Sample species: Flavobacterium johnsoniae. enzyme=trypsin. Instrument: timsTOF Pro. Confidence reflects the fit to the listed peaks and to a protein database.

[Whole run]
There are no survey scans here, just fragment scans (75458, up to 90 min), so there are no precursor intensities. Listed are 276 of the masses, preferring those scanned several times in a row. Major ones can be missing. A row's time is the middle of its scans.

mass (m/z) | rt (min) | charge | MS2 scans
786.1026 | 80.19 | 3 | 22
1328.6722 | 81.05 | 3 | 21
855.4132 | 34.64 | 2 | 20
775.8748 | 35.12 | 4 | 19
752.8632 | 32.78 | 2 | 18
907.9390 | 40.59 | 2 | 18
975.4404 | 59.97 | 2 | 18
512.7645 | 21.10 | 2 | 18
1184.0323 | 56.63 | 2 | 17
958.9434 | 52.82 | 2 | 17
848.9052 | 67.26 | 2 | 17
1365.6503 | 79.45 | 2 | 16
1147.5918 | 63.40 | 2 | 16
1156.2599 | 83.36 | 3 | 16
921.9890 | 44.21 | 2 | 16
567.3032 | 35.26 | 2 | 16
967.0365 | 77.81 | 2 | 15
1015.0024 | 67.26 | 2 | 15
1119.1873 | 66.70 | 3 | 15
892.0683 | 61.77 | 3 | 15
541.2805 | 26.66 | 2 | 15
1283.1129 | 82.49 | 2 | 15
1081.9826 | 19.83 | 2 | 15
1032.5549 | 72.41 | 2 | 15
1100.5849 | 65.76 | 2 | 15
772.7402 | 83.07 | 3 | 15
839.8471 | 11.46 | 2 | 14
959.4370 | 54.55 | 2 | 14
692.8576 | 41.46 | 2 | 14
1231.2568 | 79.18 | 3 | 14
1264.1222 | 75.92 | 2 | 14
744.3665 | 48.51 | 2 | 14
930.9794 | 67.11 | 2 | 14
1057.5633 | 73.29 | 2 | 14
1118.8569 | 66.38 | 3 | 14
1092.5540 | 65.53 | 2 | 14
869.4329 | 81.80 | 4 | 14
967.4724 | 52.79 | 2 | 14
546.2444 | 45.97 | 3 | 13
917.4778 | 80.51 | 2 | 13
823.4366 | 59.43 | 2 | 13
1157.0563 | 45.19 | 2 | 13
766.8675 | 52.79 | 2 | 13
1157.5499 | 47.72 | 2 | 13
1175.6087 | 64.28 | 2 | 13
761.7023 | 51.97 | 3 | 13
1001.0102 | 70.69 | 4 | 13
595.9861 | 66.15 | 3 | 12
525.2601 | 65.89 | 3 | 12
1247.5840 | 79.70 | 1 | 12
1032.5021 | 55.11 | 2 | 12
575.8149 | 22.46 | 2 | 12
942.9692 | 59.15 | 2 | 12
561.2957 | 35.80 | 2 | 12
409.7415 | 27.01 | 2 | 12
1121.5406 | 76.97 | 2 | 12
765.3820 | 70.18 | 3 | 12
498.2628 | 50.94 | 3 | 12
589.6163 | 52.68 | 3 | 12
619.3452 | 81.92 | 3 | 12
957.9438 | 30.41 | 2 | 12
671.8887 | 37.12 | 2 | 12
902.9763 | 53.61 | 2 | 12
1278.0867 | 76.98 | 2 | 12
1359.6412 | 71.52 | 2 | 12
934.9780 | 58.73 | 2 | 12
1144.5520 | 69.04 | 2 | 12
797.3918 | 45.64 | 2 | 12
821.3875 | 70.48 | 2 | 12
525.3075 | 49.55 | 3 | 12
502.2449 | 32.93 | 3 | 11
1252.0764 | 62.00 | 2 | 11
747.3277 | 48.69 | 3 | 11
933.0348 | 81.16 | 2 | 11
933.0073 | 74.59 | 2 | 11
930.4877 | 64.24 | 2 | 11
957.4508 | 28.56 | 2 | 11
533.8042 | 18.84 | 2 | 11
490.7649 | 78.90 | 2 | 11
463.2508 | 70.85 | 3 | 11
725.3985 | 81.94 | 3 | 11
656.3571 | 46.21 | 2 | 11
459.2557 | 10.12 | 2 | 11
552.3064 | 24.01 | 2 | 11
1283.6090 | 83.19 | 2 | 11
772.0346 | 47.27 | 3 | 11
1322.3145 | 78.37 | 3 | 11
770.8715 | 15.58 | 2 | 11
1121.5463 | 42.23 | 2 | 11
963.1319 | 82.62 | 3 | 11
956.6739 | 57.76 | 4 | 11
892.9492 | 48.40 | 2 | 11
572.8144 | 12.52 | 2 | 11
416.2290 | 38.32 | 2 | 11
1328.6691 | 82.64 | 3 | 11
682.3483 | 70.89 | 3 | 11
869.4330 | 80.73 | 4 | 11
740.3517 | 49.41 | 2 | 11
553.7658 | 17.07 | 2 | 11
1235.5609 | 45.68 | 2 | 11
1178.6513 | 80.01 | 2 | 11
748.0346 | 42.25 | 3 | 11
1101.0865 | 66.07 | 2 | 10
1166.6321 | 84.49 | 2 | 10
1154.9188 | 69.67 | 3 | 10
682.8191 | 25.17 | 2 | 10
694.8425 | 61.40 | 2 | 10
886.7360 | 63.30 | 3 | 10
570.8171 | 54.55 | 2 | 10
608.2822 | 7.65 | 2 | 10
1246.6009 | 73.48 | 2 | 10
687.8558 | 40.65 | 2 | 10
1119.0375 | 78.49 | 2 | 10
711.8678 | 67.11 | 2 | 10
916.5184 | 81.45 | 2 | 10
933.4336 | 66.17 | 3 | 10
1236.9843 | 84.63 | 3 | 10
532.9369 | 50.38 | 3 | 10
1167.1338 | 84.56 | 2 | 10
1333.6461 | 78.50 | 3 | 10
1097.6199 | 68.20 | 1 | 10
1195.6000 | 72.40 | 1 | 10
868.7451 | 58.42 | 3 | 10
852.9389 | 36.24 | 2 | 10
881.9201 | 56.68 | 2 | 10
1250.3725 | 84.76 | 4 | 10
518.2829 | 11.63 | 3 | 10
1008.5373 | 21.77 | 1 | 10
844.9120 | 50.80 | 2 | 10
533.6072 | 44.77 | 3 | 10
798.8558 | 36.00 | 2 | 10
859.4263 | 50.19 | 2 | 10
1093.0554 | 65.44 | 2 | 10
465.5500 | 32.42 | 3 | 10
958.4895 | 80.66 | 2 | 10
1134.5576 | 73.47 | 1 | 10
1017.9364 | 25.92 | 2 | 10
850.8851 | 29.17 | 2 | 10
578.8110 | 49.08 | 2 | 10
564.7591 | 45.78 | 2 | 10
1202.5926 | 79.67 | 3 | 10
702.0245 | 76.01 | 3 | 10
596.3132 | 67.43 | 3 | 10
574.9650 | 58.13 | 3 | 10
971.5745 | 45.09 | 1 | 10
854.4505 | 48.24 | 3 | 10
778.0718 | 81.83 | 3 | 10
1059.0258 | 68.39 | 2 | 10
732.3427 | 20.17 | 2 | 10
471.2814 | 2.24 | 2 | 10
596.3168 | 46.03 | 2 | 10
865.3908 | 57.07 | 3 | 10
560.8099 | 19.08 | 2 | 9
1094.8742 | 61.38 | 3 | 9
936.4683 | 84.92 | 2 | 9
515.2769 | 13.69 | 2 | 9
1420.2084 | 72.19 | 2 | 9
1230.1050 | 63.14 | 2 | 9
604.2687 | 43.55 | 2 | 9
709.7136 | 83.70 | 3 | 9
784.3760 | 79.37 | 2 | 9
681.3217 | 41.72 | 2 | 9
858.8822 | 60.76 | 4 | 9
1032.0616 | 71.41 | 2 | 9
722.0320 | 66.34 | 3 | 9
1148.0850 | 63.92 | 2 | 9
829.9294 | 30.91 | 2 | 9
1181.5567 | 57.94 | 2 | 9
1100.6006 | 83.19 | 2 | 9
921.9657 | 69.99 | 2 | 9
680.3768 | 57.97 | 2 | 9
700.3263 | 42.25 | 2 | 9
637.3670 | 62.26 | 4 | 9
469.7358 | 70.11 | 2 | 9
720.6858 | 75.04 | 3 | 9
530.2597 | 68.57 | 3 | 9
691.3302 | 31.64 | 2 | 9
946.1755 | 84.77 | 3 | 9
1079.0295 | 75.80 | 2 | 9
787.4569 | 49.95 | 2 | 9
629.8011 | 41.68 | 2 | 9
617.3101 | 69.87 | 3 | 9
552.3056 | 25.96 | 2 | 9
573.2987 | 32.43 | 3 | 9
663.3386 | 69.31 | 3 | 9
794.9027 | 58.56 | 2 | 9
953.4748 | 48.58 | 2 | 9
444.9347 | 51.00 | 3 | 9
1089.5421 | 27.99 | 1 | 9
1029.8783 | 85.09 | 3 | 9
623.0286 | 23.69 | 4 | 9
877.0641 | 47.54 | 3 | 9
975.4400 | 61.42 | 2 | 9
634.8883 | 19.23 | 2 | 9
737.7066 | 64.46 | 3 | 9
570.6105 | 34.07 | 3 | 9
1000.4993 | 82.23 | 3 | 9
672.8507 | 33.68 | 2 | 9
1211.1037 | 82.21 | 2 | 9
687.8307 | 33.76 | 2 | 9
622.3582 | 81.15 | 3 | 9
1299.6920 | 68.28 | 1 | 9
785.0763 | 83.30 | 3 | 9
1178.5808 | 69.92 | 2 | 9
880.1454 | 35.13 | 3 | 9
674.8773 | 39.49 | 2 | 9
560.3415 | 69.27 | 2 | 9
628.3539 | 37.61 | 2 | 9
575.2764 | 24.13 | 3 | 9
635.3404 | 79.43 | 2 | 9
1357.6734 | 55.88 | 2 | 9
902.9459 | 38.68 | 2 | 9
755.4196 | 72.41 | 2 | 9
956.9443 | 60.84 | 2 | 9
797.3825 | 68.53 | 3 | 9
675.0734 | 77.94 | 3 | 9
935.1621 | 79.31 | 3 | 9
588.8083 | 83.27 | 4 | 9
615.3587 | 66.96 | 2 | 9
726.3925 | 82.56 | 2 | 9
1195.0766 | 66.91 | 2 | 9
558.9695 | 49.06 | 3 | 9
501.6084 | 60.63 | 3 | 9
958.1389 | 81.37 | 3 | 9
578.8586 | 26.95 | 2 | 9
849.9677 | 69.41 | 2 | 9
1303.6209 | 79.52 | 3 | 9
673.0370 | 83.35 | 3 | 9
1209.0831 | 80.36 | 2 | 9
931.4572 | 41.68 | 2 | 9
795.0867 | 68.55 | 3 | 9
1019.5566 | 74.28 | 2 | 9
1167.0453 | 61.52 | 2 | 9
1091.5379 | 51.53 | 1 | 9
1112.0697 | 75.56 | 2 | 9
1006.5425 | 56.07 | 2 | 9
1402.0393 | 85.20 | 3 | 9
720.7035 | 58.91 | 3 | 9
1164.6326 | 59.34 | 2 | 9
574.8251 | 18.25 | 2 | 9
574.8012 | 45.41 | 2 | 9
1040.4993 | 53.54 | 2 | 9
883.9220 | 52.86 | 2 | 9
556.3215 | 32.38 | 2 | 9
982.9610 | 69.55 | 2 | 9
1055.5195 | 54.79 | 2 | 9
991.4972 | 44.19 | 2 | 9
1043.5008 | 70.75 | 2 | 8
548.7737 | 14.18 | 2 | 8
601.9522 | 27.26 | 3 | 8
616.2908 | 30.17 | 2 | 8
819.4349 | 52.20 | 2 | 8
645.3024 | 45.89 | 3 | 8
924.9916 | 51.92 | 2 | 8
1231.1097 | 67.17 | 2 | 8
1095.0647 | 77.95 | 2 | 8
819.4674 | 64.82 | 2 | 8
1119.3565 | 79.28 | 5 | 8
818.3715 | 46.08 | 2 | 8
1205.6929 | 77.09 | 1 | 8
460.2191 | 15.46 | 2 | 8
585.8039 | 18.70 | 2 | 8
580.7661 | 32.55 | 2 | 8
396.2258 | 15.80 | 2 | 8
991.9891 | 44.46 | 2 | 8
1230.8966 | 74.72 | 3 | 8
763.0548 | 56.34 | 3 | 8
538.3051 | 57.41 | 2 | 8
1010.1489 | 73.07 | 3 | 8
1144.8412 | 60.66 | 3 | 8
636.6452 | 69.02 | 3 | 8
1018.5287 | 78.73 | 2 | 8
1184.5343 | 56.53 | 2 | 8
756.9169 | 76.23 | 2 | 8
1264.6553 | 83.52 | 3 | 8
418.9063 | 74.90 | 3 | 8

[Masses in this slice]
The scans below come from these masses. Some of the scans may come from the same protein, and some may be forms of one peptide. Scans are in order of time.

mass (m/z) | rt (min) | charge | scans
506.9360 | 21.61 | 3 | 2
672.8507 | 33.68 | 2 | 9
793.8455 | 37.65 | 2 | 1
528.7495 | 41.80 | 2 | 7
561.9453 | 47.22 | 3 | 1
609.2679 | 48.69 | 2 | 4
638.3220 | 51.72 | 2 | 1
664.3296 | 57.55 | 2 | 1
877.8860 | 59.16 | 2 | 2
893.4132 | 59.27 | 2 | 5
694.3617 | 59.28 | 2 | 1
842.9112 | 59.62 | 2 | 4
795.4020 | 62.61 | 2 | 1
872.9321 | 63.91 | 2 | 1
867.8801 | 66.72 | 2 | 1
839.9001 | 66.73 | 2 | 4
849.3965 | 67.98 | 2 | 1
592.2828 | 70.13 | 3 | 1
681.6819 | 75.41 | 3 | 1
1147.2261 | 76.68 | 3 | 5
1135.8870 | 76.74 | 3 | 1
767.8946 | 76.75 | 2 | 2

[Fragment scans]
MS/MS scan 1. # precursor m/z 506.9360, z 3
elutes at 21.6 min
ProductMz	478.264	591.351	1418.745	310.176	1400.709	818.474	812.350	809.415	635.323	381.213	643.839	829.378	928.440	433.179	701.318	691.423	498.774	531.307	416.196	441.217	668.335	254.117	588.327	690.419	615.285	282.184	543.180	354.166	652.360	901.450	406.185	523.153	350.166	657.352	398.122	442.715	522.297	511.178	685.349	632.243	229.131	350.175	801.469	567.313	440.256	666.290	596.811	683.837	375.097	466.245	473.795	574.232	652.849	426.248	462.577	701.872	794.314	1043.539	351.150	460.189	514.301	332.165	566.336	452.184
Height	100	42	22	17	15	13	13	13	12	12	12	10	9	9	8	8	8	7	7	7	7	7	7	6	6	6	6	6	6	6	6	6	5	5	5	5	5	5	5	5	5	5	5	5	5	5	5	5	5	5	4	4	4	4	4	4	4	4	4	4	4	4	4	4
Peak assignments: y2 at 310.176; y3 at 381.213; b7-H2O 2+ at 406.185; y8 2+ at 473.795; y4 at 478.264; y9-NH3 2+ at 522.297; y10 2+ at 588.327; y5 at 591.351; b11-NH3 2+ at 596.811; y11-NH3 2+ at 643.839; y11 2+ at 652.360; y6 at 690.419; b6 at 701.318; b7-NH3 at 812.350; y7 at 818.474; b7 at 829.378; b8 at 928.440; y12-NH3 at 1400.709
Candidate: TNQDNKQVLPAYK (prob. 99%)
Source protein: Outer membrane receptor proteins, mostly Fe transport (SAMN05444388_101690, A0A1M5H4G5)

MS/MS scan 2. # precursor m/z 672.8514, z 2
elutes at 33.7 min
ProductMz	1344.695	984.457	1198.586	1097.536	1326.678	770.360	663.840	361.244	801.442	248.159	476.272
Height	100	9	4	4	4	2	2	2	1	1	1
Peak assignments: y2 at 248.159; y3 at 361.244; y4 at 476.272; prec-H2O 2+ at 663.840; b6 at 770.360; y7 at 801.442; b8 at 984.457; b9 at 1097.536; b10 at 1198.586; prec at 1344.695
Candidate: C(+57.02)NLRPEVDITK (prob. 99%)
Source protein: Outer membrane receptor proteins, mostly Fe transport (SAMN05444388_101690, A0A1M5H4G5)

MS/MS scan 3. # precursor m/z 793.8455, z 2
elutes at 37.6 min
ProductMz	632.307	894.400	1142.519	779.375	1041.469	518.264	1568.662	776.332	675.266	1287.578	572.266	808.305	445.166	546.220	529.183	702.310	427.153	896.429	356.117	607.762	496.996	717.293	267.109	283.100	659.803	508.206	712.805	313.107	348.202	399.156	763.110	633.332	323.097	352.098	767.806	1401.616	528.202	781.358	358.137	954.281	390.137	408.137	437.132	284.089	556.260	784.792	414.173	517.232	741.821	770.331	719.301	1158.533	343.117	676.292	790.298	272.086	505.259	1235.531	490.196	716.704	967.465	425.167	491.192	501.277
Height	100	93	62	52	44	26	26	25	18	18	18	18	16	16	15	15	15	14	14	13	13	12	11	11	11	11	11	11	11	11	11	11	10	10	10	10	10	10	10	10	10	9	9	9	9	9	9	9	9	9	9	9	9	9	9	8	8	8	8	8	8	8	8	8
Peak assignments: b3-H2O at 283.100; b3-NH3 at 284.089; b4 at 358.137; b5-H2O at 427.153; b5 at 445.166; y5 at 518.264; b6-H2O at 528.202; b6-NH3 at 529.183; b6 at 546.220; y6 at 632.307; b7-H2O at 675.266; y7 at 779.375; b8-H2O at 790.298; b8 at 808.305; y8 at 894.400; y9 at 1041.469; y10 at 1142.519
Candidate: NADGSTFDFNGNTAR (prob. 99%)
Source protein: Outer membrane receptor proteins, mostly Fe transport (SAMN05444388_101690, A0A1M5H4G5)

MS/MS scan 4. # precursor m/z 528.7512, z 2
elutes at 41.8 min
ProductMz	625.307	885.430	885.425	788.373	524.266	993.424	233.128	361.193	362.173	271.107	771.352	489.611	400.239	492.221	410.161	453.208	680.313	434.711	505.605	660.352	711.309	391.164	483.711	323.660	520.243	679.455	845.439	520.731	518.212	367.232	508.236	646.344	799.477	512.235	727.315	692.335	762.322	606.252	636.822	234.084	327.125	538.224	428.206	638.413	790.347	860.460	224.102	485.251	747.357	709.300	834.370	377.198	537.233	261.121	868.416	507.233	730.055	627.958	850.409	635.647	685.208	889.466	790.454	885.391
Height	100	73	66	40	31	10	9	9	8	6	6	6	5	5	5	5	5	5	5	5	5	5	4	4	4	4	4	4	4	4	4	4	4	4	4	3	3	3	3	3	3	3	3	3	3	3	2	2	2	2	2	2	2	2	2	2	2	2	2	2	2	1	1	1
Peak assignments: PY-CO internal at 233.128; PY internal at 261.121; y2 at 361.193; PYT internal at 362.173; y3-NH3 at 507.233; prec-NH3 2+ at 520.243; y3 at 524.266; y4 at 625.307; PYTYW internal at 711.309; y5-NH3 at 771.352; y5 at 788.373; y6 at 885.425
Candidate: GNPYTYWR (prob. 99%)
Source protein: Outer membrane receptor proteins, mostly Fe transport (SAMN05444388_101690, A0A1M5H4G5)

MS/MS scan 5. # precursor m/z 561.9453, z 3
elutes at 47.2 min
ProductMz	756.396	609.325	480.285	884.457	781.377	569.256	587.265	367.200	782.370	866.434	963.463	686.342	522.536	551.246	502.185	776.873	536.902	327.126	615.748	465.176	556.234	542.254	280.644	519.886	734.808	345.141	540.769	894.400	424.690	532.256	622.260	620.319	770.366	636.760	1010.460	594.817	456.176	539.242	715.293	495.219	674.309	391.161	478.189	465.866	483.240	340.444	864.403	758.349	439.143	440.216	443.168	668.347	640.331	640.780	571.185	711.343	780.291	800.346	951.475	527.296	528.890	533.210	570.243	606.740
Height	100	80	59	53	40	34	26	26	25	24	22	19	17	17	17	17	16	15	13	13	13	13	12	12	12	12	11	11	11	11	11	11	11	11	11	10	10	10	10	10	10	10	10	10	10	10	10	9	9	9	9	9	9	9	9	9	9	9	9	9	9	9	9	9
Peak assignments: ENT internal at 345.141; y3 at 367.200; b4-H2O at 440.216; y4 at 480.285; y9-NH3 2+ at 540.769; b5-H2O at 569.256; b5-NH3 at 570.243; b5 at 587.265; y5 at 609.325; b6 at 686.342; y6 at 756.396; y13-H2O 2+ at 776.873; b7-H2O at 782.370; y7-H2O at 866.434; y7 at 884.457
Candidate: LENTEVNQFELGYK (prob. 99%)
Source protein: Outer membrane receptor proteins, mostly Fe transport (SAMN05444388_101690, A0A1M5H4G5)

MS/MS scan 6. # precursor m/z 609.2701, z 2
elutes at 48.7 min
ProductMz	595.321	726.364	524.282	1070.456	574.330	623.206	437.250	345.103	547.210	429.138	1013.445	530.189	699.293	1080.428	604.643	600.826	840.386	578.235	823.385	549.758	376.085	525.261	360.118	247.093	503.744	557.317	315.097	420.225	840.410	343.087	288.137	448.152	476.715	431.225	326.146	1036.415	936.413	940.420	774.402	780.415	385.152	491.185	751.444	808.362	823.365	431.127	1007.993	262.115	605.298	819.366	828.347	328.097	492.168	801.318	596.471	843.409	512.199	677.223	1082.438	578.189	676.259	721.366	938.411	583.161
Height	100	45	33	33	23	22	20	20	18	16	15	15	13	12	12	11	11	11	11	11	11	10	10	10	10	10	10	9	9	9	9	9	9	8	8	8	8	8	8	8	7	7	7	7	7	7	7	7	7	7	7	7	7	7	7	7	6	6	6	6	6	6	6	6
Peak assignments: N(+0.98)DN internal at 345.103; b3-H2O at 360.118; y3-NH3 at 420.225; y3 at 437.250; b4 at 492.168; y4 at 524.282; y5 at 595.321; b5 at 623.206; b6-NH3 at 677.223; y6 at 726.364; y7-NH3 at 823.385; y7 at 840.410; y8-NH3 at 938.411; y9 at 1070.456
Candidate: FN(+0.98)DNMASYVR (prob. 80%); FNDN(+0.98)MASYVR (prob. 15%)
Source protein: Outer membrane receptor proteins, mostly Fe transport (SAMN05444388_101690, A0A1M5H4G5)

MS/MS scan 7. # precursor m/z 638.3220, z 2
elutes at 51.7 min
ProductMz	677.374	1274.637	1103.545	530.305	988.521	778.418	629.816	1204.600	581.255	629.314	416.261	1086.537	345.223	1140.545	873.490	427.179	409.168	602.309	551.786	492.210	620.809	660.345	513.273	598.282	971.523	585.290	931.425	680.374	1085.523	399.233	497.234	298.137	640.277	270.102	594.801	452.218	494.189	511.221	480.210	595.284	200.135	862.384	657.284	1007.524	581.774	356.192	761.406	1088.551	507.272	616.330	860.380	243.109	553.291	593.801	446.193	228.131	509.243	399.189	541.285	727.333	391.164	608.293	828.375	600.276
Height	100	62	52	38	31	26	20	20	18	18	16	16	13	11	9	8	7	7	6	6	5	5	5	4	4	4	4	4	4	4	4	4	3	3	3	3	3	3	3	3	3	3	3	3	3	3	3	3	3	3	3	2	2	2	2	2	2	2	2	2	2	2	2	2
Peak assignments: NAG internal at 243.109; y3 at 345.223; NAGL internal at 356.192; y4-NH3 at 399.233; y4 at 416.261; b5-H2O at 480.210; y5-NH3 at 513.273; y5 at 530.305; b6-H2O at 581.255; y11-H2O 2+ at 593.801; prec-H2O 2+ at 629.314; prec-NH3 2+ at 629.816; y6-NH3 at 660.345; y6 at 677.374; y7-NH3 at 761.406; y7 at 778.418; b8 at 860.380; y8-H2O at 873.490; b9 at 931.425; y9 at 988.521; y10-H2O at 1085.523; y10-NH3 at 1086.537; y10 at 1103.545; y11 at 1204.600
Candidate: ATDN(-17.03)LTFNAGLR (prob. 75%)
Source protein: Outer membrane receptor proteins, mostly Fe transport (SAMN05444388_101690, A0A1M5H4G5), if the peptide is right

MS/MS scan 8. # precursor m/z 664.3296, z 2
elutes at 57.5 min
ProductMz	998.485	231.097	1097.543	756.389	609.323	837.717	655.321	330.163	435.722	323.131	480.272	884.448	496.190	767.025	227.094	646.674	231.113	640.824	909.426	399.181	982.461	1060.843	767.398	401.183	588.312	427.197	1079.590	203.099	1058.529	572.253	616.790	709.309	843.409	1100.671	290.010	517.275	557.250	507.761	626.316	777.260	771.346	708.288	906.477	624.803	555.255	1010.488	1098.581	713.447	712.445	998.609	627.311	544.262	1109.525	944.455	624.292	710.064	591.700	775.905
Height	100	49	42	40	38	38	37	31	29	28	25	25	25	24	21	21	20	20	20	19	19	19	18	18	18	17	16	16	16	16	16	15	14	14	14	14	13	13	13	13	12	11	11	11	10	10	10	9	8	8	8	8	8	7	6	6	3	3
Against scan 5, the neutral mass is about 356.17 Da lighter. Shared peaks include scan 5's y4, y5, y6 and y7. Shifted by that mass: scan 5's b5 to 231.097 (b2 here), b6 to 330.163 (b3 here).
Peak assignments: a2 at 203.099; b2 at 231.097; b3 at 330.163; y4 at 480.272; b5 at 572.253; y5 at 609.323; prec-H2O 2+ at 655.321; y6 at 756.389; y7 at 884.448; y8 at 998.485; y9 at 1097.543
Candidate: TEVNQFELGYK (prob. 99%)
Source protein: Outer membrane receptor proteins, mostly Fe transport (SAMN05444388_101690, A0A1M5H4G5)

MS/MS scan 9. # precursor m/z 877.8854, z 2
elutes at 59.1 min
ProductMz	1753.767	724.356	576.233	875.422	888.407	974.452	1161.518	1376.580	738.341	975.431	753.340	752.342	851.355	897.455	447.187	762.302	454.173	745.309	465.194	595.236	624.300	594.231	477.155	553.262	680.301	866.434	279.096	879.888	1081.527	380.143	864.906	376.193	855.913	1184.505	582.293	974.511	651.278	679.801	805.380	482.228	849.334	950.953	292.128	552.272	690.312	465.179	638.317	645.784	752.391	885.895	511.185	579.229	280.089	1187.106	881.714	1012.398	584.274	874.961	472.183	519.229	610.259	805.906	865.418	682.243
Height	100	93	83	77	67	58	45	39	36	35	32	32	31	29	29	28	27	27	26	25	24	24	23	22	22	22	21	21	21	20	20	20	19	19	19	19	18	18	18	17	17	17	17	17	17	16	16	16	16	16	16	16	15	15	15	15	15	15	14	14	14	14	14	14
Peak assignments: b2 at 279.096; b4-H2O at 447.187; b4 at 465.194; y4 at 482.228; y5 at 553.262; b5-H2O at 576.233; b5 at 594.231; y6 at 624.300; y11 2+ at 645.784; y12-H2O 2+ at 680.301; b6-H2O at 762.302; b7-H2O at 849.334; y8 at 888.407; y9 at 975.431; b8-H2O at 1012.398; y10 at 1161.518; b10-H2O at 1184.505
Candidate: YDVSEWSYTAAGN(+0.98)YK (prob. 90%)
Source protein: Outer membrane receptor proteins, mostly Fe transport (SAMN05444388_101690, A0A1M5H4G5)

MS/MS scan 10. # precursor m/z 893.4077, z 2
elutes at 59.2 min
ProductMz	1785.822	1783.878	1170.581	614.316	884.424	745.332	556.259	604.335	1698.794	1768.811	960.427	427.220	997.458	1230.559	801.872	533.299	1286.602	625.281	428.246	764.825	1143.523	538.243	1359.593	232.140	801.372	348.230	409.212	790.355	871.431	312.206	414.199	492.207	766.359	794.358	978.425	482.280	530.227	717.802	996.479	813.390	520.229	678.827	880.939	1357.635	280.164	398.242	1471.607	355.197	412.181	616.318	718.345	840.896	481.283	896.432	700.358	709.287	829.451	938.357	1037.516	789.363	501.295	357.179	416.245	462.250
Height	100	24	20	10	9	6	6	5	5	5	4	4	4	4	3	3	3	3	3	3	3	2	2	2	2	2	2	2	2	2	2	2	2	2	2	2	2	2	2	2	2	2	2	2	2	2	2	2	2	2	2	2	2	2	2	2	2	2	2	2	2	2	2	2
Peak assignments: b3-H2O at 280.164; b4-H2O at 409.212; b4 at 427.220; y4 at 462.250; y5 at 533.299; b5-H2O at 538.243; b5 at 556.259; y6 at 604.335; b6-H2O at 625.281; y7-H2O at 700.358; b7 at 790.355; y14 2+ at 801.372; y14 2+ isotope at 801.872; y15-H2O 2+ at 840.896; prec-H2O 2+ at 884.424; y9 at 996.479; y10 at 1143.523; y11 at 1230.559; y12 at 1359.593; y13-NH3 at 1471.607; y15 at 1698.794; prec at 1785.822
Candidate: SPIEESFYDNAADLSK (prob. 99%)
Source protein: Outer membrane receptor proteins, mostly Fe transport (SAMN05444388_101690, A0A1M5H4G5) (or a close relative)

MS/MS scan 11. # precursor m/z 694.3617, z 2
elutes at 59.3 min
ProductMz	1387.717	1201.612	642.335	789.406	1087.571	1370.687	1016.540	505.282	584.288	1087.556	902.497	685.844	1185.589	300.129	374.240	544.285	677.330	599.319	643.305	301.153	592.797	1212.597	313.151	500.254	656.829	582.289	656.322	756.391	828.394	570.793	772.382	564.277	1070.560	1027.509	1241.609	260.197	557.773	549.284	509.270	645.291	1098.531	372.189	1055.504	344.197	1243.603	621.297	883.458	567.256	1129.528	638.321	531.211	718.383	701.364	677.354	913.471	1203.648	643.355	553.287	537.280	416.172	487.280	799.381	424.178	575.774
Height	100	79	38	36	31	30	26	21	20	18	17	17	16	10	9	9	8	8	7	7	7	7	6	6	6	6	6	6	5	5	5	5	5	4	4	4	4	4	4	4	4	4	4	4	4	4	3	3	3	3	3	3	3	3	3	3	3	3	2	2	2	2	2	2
Peak assignments: y2 at 260.197; NAN internal at 300.129; b3 at 301.153; b4 at 372.189; y3 at 374.240; FHM internal at 416.172; y8-NH3 2+ at 500.254; y4 at 505.282; y9 2+ at 544.285; b6-NH3 at 582.289; y10-NH3 2+ at 592.797; b6 at 599.319; b11 2+ at 621.297; y5 at 642.335; prec-NH3 2+ at 685.844; y6-NH3 at 772.382; y6 at 789.406; b8 at 883.458; y7 at 902.497; y8 at 1016.540; y9-NH3 at 1070.560; y9 at 1087.571; y10 at 1201.612; b11 at 1241.609; prec at 1387.717
Candidate: SVNANLFHMNLK (prob. 99%)
Source protein: Outer membrane receptor proteins, mostly Fe transport (SAMN05444388_101690, A0A1M5H4G5)

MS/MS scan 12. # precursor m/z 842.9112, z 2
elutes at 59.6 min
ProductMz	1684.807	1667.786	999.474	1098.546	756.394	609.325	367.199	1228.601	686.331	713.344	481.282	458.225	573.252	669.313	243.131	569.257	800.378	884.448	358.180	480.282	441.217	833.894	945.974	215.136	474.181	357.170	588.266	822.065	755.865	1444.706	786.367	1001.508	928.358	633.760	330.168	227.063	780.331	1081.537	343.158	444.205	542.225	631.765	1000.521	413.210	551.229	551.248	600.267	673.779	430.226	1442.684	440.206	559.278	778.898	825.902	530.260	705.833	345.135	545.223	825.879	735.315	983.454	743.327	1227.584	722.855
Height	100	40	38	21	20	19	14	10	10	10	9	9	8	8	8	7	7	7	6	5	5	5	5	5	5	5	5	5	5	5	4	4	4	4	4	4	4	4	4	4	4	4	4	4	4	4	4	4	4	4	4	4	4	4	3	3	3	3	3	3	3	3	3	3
Against scan 5, the neutral mass is about 0.99 Da heavier. Recurring here: that scan's b6, y3, y4, y5, y6 and y7.
Peak assignments: a2 at 215.136; b2 at 243.131; TEV internal at 330.168; b3 at 357.170; y3 at 367.199; a4 at 430.226; b4-H2O at 440.206; NTEV internal at 444.205; b4 at 458.225; ENTE internal at 474.181; y4 at 480.282; b5-H2O at 569.257; y5 at 609.325; b6-NH3 at 669.313; b6 at 686.331; y12-NH3 2+ at 713.344; y6 at 756.394; y13 2+ at 786.367; prec-H2O 2+ at 833.894; y7 at 884.448; y8 at 999.474; y9-NH3 at 1081.537; y9 at 1098.546; y10 at 1227.584; y12 at 1442.684; prec at 1684.807
Candidate: LENTEVN(+0.98)QFELGYK (prob. 80%); LENTEVNQ(+0.98)FELGYK (prob. 15%)
Source protein: Outer membrane receptor proteins, mostly Fe transport (SAMN05444388_101690, A0A1M5H4G5)

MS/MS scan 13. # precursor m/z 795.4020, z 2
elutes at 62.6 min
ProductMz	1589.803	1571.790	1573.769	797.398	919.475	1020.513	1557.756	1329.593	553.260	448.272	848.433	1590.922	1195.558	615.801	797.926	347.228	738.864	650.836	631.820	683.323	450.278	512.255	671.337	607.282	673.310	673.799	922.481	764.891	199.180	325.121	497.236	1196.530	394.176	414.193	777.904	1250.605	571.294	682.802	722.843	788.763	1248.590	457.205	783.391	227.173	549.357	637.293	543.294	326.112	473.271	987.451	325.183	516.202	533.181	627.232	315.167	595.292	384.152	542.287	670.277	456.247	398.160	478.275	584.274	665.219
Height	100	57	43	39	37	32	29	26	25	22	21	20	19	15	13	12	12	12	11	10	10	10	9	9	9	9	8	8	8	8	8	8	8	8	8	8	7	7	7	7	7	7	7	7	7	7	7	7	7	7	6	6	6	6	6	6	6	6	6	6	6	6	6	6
Peak assignments: a2 at 199.180; b2 at 227.173; y3 at 347.228; y4 at 448.272; b4 at 456.247; LDNN internal at 457.205; b5-NH3 at 553.260; y12-H2O 2+ at 615.801; b6 at 671.337; y13-H2O 2+ at 673.310; y13-NH3 2+ at 673.799; y14 2+ at 738.864; y8 at 848.433; y9 at 919.475; y10 at 1020.513; y12 at 1248.590; prec at 1589.803
Candidate: ILDNNTADDAVTTVK (prob. 99%)
Source protein: Outer membrane receptor proteins, mostly Fe transport (SAMN05444388_101690, A0A1M5H4G5)

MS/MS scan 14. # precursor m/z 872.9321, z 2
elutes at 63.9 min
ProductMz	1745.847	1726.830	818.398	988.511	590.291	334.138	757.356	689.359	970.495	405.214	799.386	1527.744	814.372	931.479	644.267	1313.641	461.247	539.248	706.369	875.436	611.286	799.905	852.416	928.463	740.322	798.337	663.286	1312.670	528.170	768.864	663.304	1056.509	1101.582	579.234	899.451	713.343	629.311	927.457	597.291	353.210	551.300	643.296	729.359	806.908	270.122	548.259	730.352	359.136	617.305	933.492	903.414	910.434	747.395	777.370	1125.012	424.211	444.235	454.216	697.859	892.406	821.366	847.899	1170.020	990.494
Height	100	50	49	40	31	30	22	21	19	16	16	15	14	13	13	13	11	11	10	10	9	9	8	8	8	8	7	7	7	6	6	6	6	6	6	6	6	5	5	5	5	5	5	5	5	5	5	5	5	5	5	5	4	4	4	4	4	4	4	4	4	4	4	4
Peak assignments: b3 at 334.138; y4 at 461.247; y10 2+ at 551.300; y5 at 590.291; b6 at 644.267; y6 at 689.359; y13-NH3 2+ at 697.859; y13 2+ at 706.369; a7 at 729.359; b7-NH3 at 740.322; b7 at 757.356; y15 2+ at 799.386; b8 at 814.372; y7 at 818.398; b9-NH3 at 910.434; b9 at 927.457; y8 at 931.479; y9-H2O at 970.495; y9 at 988.511; b10 at 1056.509; y10 at 1101.582; y12 at 1312.670
Candidate: FADVNN(-17.03)IGLEVETNAR (prob. 35%); FADVN(-17.03)NIGLEVETNAR (prob. 35%)
Source protein: Outer membrane receptor proteins, mostly Fe transport (SAMN05444388_101690, A0A1M5H4G5), if the peptide is right

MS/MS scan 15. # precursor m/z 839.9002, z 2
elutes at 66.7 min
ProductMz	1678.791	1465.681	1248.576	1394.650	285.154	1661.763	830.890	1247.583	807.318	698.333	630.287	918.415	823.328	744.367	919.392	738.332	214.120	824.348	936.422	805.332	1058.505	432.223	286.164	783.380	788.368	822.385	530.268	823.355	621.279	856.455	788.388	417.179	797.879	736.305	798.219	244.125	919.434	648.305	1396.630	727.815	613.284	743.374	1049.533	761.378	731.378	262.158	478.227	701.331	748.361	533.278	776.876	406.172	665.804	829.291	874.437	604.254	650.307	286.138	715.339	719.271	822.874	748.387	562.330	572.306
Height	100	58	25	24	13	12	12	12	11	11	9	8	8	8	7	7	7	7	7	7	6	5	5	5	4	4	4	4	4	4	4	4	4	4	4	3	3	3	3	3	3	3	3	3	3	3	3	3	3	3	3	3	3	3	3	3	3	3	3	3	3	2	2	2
Peak assignments: b2 at 214.120; y2-NH3 at 244.125; b3 at 285.154; b4 at 432.223; b5 at 533.278; y6-NH3 at 604.254; y6 at 621.279; b6-H2O at 630.287; b6 at 648.305; y7-NH3 at 719.271; y7 at 736.305; b7-H2O at 743.374; b7-NH3 at 744.367; b7 at 761.378; y8 at 805.332; prec-H2O 2+ at 830.890; b8-H2O at 856.455; y9 at 918.415; b10 at 1058.505; y12 at 1247.583; y13 at 1394.650; y14 at 1465.681; prec at 1678.791
Candidate: NVAFTDILS(-18.01)DGSSENK (prob. 55%); NVAFTD(-18.01)ILSDGSSENK (prob. 20%); NVAFT(-18.01)DILSDGSSENK (prob. 10%)
Source protein: Outer membrane receptor proteins, mostly Fe transport (SAMN05444388_101690, A0A1M5H4G5), if the peptide is right

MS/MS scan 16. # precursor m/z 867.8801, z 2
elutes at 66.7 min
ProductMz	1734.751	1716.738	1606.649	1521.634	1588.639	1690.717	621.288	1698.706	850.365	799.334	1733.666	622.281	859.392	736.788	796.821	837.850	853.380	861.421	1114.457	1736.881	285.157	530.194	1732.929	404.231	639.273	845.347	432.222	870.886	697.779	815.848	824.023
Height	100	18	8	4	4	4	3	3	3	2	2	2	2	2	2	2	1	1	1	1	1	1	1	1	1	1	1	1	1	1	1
Peak assignments: b3 at 285.157; a4 at 404.231; b4 at 432.222; y6 at 621.288; b7 at 799.334; b10 at 1114.457; y14 at 1521.634; b15 at 1588.639; prec at 1734.751
Candidate: NVAFTDILSDGSSENK with a calcium ion in place of two protons (+37.947 Da); the site is not settled (prob. 40%)
Source protein: Outer membrane receptor proteins, mostly Fe transport (SAMN05444388_101690, A0A1M5H4G5), if the peptide is right

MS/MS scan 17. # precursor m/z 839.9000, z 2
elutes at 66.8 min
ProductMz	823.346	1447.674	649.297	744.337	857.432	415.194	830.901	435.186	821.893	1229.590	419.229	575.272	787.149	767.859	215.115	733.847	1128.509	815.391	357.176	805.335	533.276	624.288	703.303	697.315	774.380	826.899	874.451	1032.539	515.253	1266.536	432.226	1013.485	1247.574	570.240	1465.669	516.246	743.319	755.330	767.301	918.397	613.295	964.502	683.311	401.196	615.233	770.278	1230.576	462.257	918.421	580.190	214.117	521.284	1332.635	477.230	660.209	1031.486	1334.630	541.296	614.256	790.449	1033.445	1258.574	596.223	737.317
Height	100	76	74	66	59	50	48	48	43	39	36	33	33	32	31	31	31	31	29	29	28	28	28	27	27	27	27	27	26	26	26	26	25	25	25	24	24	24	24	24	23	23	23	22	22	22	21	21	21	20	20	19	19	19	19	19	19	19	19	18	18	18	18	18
Peak assignments: b2 at 214.117; b4-NH3 at 415.194; VAFT internal at 419.229; b4 at 432.226; AFTD internal at 435.186; y4 at 477.230; b5-H2O at 515.253; y10 2+ at 516.246; b5 at 533.276; y12 2+ at 624.288; y15-NH3 2+ at 774.380; y8 at 805.335; prec-H2O 2+ at 830.901; b8-NH3 at 857.432; b8 at 874.451; y9 at 918.421; y10-H2O at 1013.485; y10 at 1031.486; y11-H2O at 1128.509; y12 at 1247.574; y14-H2O at 1447.674; y14 at 1465.669
Candidate: NVAFTDILS(-18.01)DGSSENK (prob. 10%); NVAFTDILSDGS(-18.01)SENK (prob. 10%); NVAFTDILSD(-18.01)GSSENK (prob. 10%)
Source protein: Outer membrane receptor proteins, mostly Fe transport (SAMN05444388_101690, A0A1M5H4G5), if the peptide is right

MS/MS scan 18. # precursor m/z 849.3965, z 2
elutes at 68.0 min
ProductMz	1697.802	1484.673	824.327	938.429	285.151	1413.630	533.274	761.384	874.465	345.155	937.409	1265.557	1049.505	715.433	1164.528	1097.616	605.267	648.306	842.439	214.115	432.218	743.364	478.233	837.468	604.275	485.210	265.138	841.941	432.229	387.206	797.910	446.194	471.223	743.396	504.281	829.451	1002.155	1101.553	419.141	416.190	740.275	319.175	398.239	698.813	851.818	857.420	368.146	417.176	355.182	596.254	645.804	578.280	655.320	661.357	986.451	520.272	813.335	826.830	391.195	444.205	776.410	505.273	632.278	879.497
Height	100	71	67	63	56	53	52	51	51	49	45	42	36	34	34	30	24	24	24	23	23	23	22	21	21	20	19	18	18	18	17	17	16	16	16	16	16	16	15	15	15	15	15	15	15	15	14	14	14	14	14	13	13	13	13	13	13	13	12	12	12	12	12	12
Peak assignments: b2 at 214.115; b3 at 285.151; SSEN(+0.98) internal at 419.141; b4 at 432.229; a5 at 505.273; b5 at 533.274; b6 at 648.306; y13-NH3 2+ at 698.813; b7-H2O at 743.364; b7 at 761.384; y8 at 824.327; b8 at 874.465; y9 at 937.409; y13 at 1413.630; y14 at 1484.673
Candidate: NVAFTDILSDGSSEN(+0.98)K (prob. 35%)
Source protein: Outer membrane receptor proteins, mostly Fe transport (SAMN05444388_101690, A0A1M5H4G5), if the peptide is right

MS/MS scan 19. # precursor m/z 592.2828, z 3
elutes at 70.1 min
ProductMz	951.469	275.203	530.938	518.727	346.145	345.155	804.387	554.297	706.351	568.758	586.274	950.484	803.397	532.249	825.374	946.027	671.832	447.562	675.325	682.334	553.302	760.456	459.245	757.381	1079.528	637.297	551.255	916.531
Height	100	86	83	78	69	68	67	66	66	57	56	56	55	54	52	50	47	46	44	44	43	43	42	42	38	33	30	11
Peak assignments: y2 at 275.203; b3-H2O at 346.145; y4 at 553.302; prec-H2O 3+ at 586.274; y11 2+ at 706.351; y6 at 803.397; b7 at 825.374
Candidate: DFTAYVQFSYYDKK (prob. 90%)
Source protein: Outer membrane receptor proteins, mostly Fe transport (SAMN05444388_101690, A0A1M5H4G5)

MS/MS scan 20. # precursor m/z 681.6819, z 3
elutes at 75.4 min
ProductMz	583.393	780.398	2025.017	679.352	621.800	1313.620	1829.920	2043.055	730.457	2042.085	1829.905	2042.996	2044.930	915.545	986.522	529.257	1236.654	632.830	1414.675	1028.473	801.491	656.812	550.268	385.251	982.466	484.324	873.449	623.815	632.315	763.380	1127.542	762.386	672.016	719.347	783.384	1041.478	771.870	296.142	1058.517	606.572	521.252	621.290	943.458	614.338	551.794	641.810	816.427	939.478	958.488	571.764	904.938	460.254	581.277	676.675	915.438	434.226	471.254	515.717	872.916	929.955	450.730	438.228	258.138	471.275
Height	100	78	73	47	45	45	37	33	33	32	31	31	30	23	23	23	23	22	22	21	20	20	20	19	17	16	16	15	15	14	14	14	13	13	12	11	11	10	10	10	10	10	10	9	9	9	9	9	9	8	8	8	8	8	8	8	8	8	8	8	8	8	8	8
Peak assignments: b4 at 460.254; y8 2+ at 529.257; b12-NH3 2+ at 623.815; b12 2+ at 632.315; y5 at 679.352; y13-NH3 2+ at 719.347; y6-H2O at 762.386; y6-NH3 at 763.380; y6 at 780.398; y14-H2O 2+ at 783.384; b8 at 816.427; b9 at 873.449; y7 at 943.458; b10 at 986.522
Candidate: PAYKEVGAGLNYTYNNLR (prob. 90%)
Source protein: Outer membrane receptor proteins, mostly Fe transport (SAMN05444388_101690, A0A1M5H4G5)

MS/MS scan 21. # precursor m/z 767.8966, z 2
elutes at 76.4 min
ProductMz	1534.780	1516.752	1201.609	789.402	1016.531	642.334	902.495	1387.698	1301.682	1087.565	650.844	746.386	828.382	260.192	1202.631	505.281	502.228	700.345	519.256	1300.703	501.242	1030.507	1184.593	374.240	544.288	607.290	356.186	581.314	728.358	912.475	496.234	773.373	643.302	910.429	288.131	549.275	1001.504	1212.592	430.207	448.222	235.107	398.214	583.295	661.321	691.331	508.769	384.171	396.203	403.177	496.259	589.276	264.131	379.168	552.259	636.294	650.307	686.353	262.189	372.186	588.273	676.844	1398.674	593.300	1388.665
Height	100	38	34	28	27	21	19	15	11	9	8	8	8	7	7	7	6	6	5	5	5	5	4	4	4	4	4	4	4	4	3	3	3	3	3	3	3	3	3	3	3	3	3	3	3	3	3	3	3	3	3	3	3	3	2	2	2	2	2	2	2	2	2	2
Against scan 11, the neutral mass is about 147.07 Da heavier. Shared peaks include scan 11's y4, y5, y6, y7, y8, y9, y9 2+ and y10. Shifted by that mass: that scan's b3 to 448.222 (b4 here), b4 to 519.256 (b5 here), b6 to 746.386 (b7 here), b8 to 1030.507 (b9 here), b11 to 1388.665 (b12 here).
Peak assignments: b2 at 235.107; y2 at 260.192; SVNA internal at 372.186; y3 at 374.240; b4-H2O at 430.207; b4 at 448.222; HMNL internal at 496.234; b5-H2O at 501.242; b5-NH3 at 502.228; y4 at 505.281; y8 2+ at 508.769; b5 at 519.256; y9 2+ at 544.288; y5 at 642.334; y11 2+ at 650.844; b7 at 746.386; y6 at 789.402; y7 at 902.495; y8 at 1016.531; b9 at 1030.507; y9 at 1087.565; y10-NH3 at 1184.593; y10 at 1201.609; y11 at 1300.703; y12 at 1387.698; b12 at 1388.665; prec at 1534.780
Candidate: FSVNANLFHMNLK (prob. 99%)
Source protein: Outer membrane receptor proteins, mostly Fe transport (SAMN05444388_101690, A0A1M5H4G5)

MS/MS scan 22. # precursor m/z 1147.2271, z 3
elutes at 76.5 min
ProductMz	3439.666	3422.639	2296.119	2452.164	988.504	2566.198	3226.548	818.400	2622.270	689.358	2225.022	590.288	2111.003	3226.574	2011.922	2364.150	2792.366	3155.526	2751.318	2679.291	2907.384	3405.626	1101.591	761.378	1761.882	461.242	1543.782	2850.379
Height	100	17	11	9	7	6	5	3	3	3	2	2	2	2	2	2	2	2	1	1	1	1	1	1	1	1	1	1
Peak assignments: y4 at 461.242; y5 at 590.288; y6 at 689.358; b7 at 761.378; y7 at 818.400; y9 at 988.504; y10 at 1101.591; y14 at 1543.782; y16 at 1761.882; b19 at 2011.922; b20 at 2111.003; b21 at 2225.022; y22 at 2364.150; b23 at 2452.164; y24 at 2566.198; b25 at 2622.270; y25 at 2679.291; b26 at 2751.318; y26 at 2792.366; b27 at 2850.379; y27 at 2907.384; y29 at 3155.526; y30 at 3226.548; prec at 3439.666
Candidate: NVAFTDILSDGSSENKFADVNNIGLEVETNAR (prob. 99%)
Source protein: Outer membrane receptor proteins, mostly Fe transport (SAMN05444388_101690, A0A1M5H4G5)

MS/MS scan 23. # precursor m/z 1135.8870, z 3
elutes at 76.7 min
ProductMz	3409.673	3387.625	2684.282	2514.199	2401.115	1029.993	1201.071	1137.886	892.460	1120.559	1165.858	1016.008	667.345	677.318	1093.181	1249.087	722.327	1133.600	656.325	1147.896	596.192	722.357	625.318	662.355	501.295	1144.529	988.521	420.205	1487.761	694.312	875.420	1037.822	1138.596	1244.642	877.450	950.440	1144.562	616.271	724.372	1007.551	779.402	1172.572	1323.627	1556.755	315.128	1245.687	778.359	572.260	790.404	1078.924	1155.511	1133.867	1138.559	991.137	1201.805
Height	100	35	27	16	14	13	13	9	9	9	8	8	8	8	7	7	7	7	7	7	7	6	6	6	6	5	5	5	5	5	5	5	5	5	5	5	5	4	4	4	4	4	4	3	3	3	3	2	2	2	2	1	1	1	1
Peak assignments: y4 at 625.318; b6 at 722.357; b8-NH3 at 875.420; b8 at 892.460; b9-NH3 at 988.521; b10 at 1120.559; y21 2+ at 1201.071; y22-NH3 2+ at 1249.087; y21 at 2401.115; y22 at 2514.199; y24 at 2684.282
Candidate: FFAENLGILDNNTADDAVTTVKGNPYTYWR (prob. 60%)
Source protein: Outer membrane receptor proteins, mostly Fe transport (SAMN05444388_101690, A0A1M5H4G5), if the peptide is right

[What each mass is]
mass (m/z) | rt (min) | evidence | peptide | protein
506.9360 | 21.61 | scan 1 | TNQDNKQVLPAYK | Outer membrane receptor proteins, mostly Fe transport (A0A1M5H4G5)
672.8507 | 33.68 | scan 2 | C(+57.02)NLRPEVDITK | Outer membrane receptor proteins, mostly Fe transport (A0A1M5H4G5)
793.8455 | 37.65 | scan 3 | NADGSTFDFNGNTAR | Outer membrane receptor proteins, mostly Fe transport (A0A1M5H4G5)
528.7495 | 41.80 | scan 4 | GNPYTYWR | Outer membrane receptor proteins, mostly Fe transport (A0A1M5H4G5)
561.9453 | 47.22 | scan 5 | LENTEVNQFELGYK | Outer membrane receptor proteins, mostly Fe transport (A0A1M5H4G5)
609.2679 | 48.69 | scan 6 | FN(+0.98)DNMASYVR (site uncertain) | Outer membrane receptor proteins, mostly Fe transport (A0A1M5H4G5)
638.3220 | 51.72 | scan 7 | ATDN(-17.03)LTFNAGLR (uncertain) | Outer membrane receptor proteins, mostly Fe transport (A0A1M5H4G5), if the peptide is right
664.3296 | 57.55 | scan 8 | TEVNQFELGYK | Outer membrane receptor proteins, mostly Fe transport (A0A1M5H4G5)
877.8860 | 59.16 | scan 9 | YDVSEWSYTAAGN(+0.98)YK | Outer membrane receptor proteins, mostly Fe transport (A0A1M5H4G5)
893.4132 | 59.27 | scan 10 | SPIEESFYDNAADLSK | Outer membrane receptor proteins, mostly Fe transport (A0A1M5H4G5) (or a close relative)
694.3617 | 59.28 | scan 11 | SVNANLFHMNLK | Outer membrane receptor proteins, mostly Fe transport (A0A1M5H4G5)
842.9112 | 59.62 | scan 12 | LENTEVN(+0.98)QFELGYK (site uncertain) | Outer membrane receptor proteins, mostly Fe transport (A0A1M5H4G5)
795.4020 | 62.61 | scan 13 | ILDNNTADDAVTTVK | Outer membrane receptor proteins, mostly Fe transport (A0A1M5H4G5)
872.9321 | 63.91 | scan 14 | FADVNN(-17.03)IGLEVETNAR (only a guess) | Outer membrane receptor proteins, mostly Fe transport (A0A1M5H4G5), if the peptide is right
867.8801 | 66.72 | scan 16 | NVAFTDILSDGSSENK with a calcium ion in place of two protons (+37.947 Da) (unlocalised) (only a guess) | Outer membrane receptor proteins, mostly Fe transport (A0A1M5H4G5), if the peptide is right
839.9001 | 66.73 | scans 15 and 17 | NVAFTDILS(-18.01)DGSSENK (uncertain) | Outer membrane receptor proteins, mostly Fe transport (A0A1M5H4G5), if the peptide is right
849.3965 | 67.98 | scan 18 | NVAFTDILSDGSSEN(+0.98)K (only a guess) | Outer membrane receptor proteins, mostly Fe transport (A0A1M5H4G5), if the peptide is right
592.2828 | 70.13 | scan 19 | DFTAYVQFSYYDKK | Outer membrane receptor proteins, mostly Fe transport (A0A1M5H4G5)
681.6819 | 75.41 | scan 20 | PAYKEVGAGLNYTYNNLR | Outer membrane receptor proteins, mostly Fe transport (A0A1M5H4G5)
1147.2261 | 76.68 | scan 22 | NVAFTDILSDGSSENKFADVNNIGLEVETNAR | Outer membrane receptor proteins, mostly Fe transport (A0A1M5H4G5)
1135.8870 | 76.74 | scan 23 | FFAENLGILDNNTADDAVTTVKGNPYTYWR (uncertain) | Outer membrane receptor proteins, mostly Fe transport (A0A1M5H4G5), if the peptide is right
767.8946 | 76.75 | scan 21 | FSVNANLFHMNLK | Outer membrane receptor proteins, mostly Fe transport (A0A1M5H4G5)

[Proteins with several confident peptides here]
- Scans 1, 2, 3, 4, 5, 6, 8, 9, 10, 11, 12, 13, 19, 20, 21 and 22: 15 peptides of Outer membrane receptor proteins, mostly Fe transport (SAMN05444388_101690, A0A1M5H4G5). These scans cover residues 601-648, 655-684, 690-734, 758-772, 779-803 and 805-831 of its 879 residues. 1 of the peptides could also come from a close relative. Scans 7, 14, 15, 16, 17, 18 and 23 may belong here too.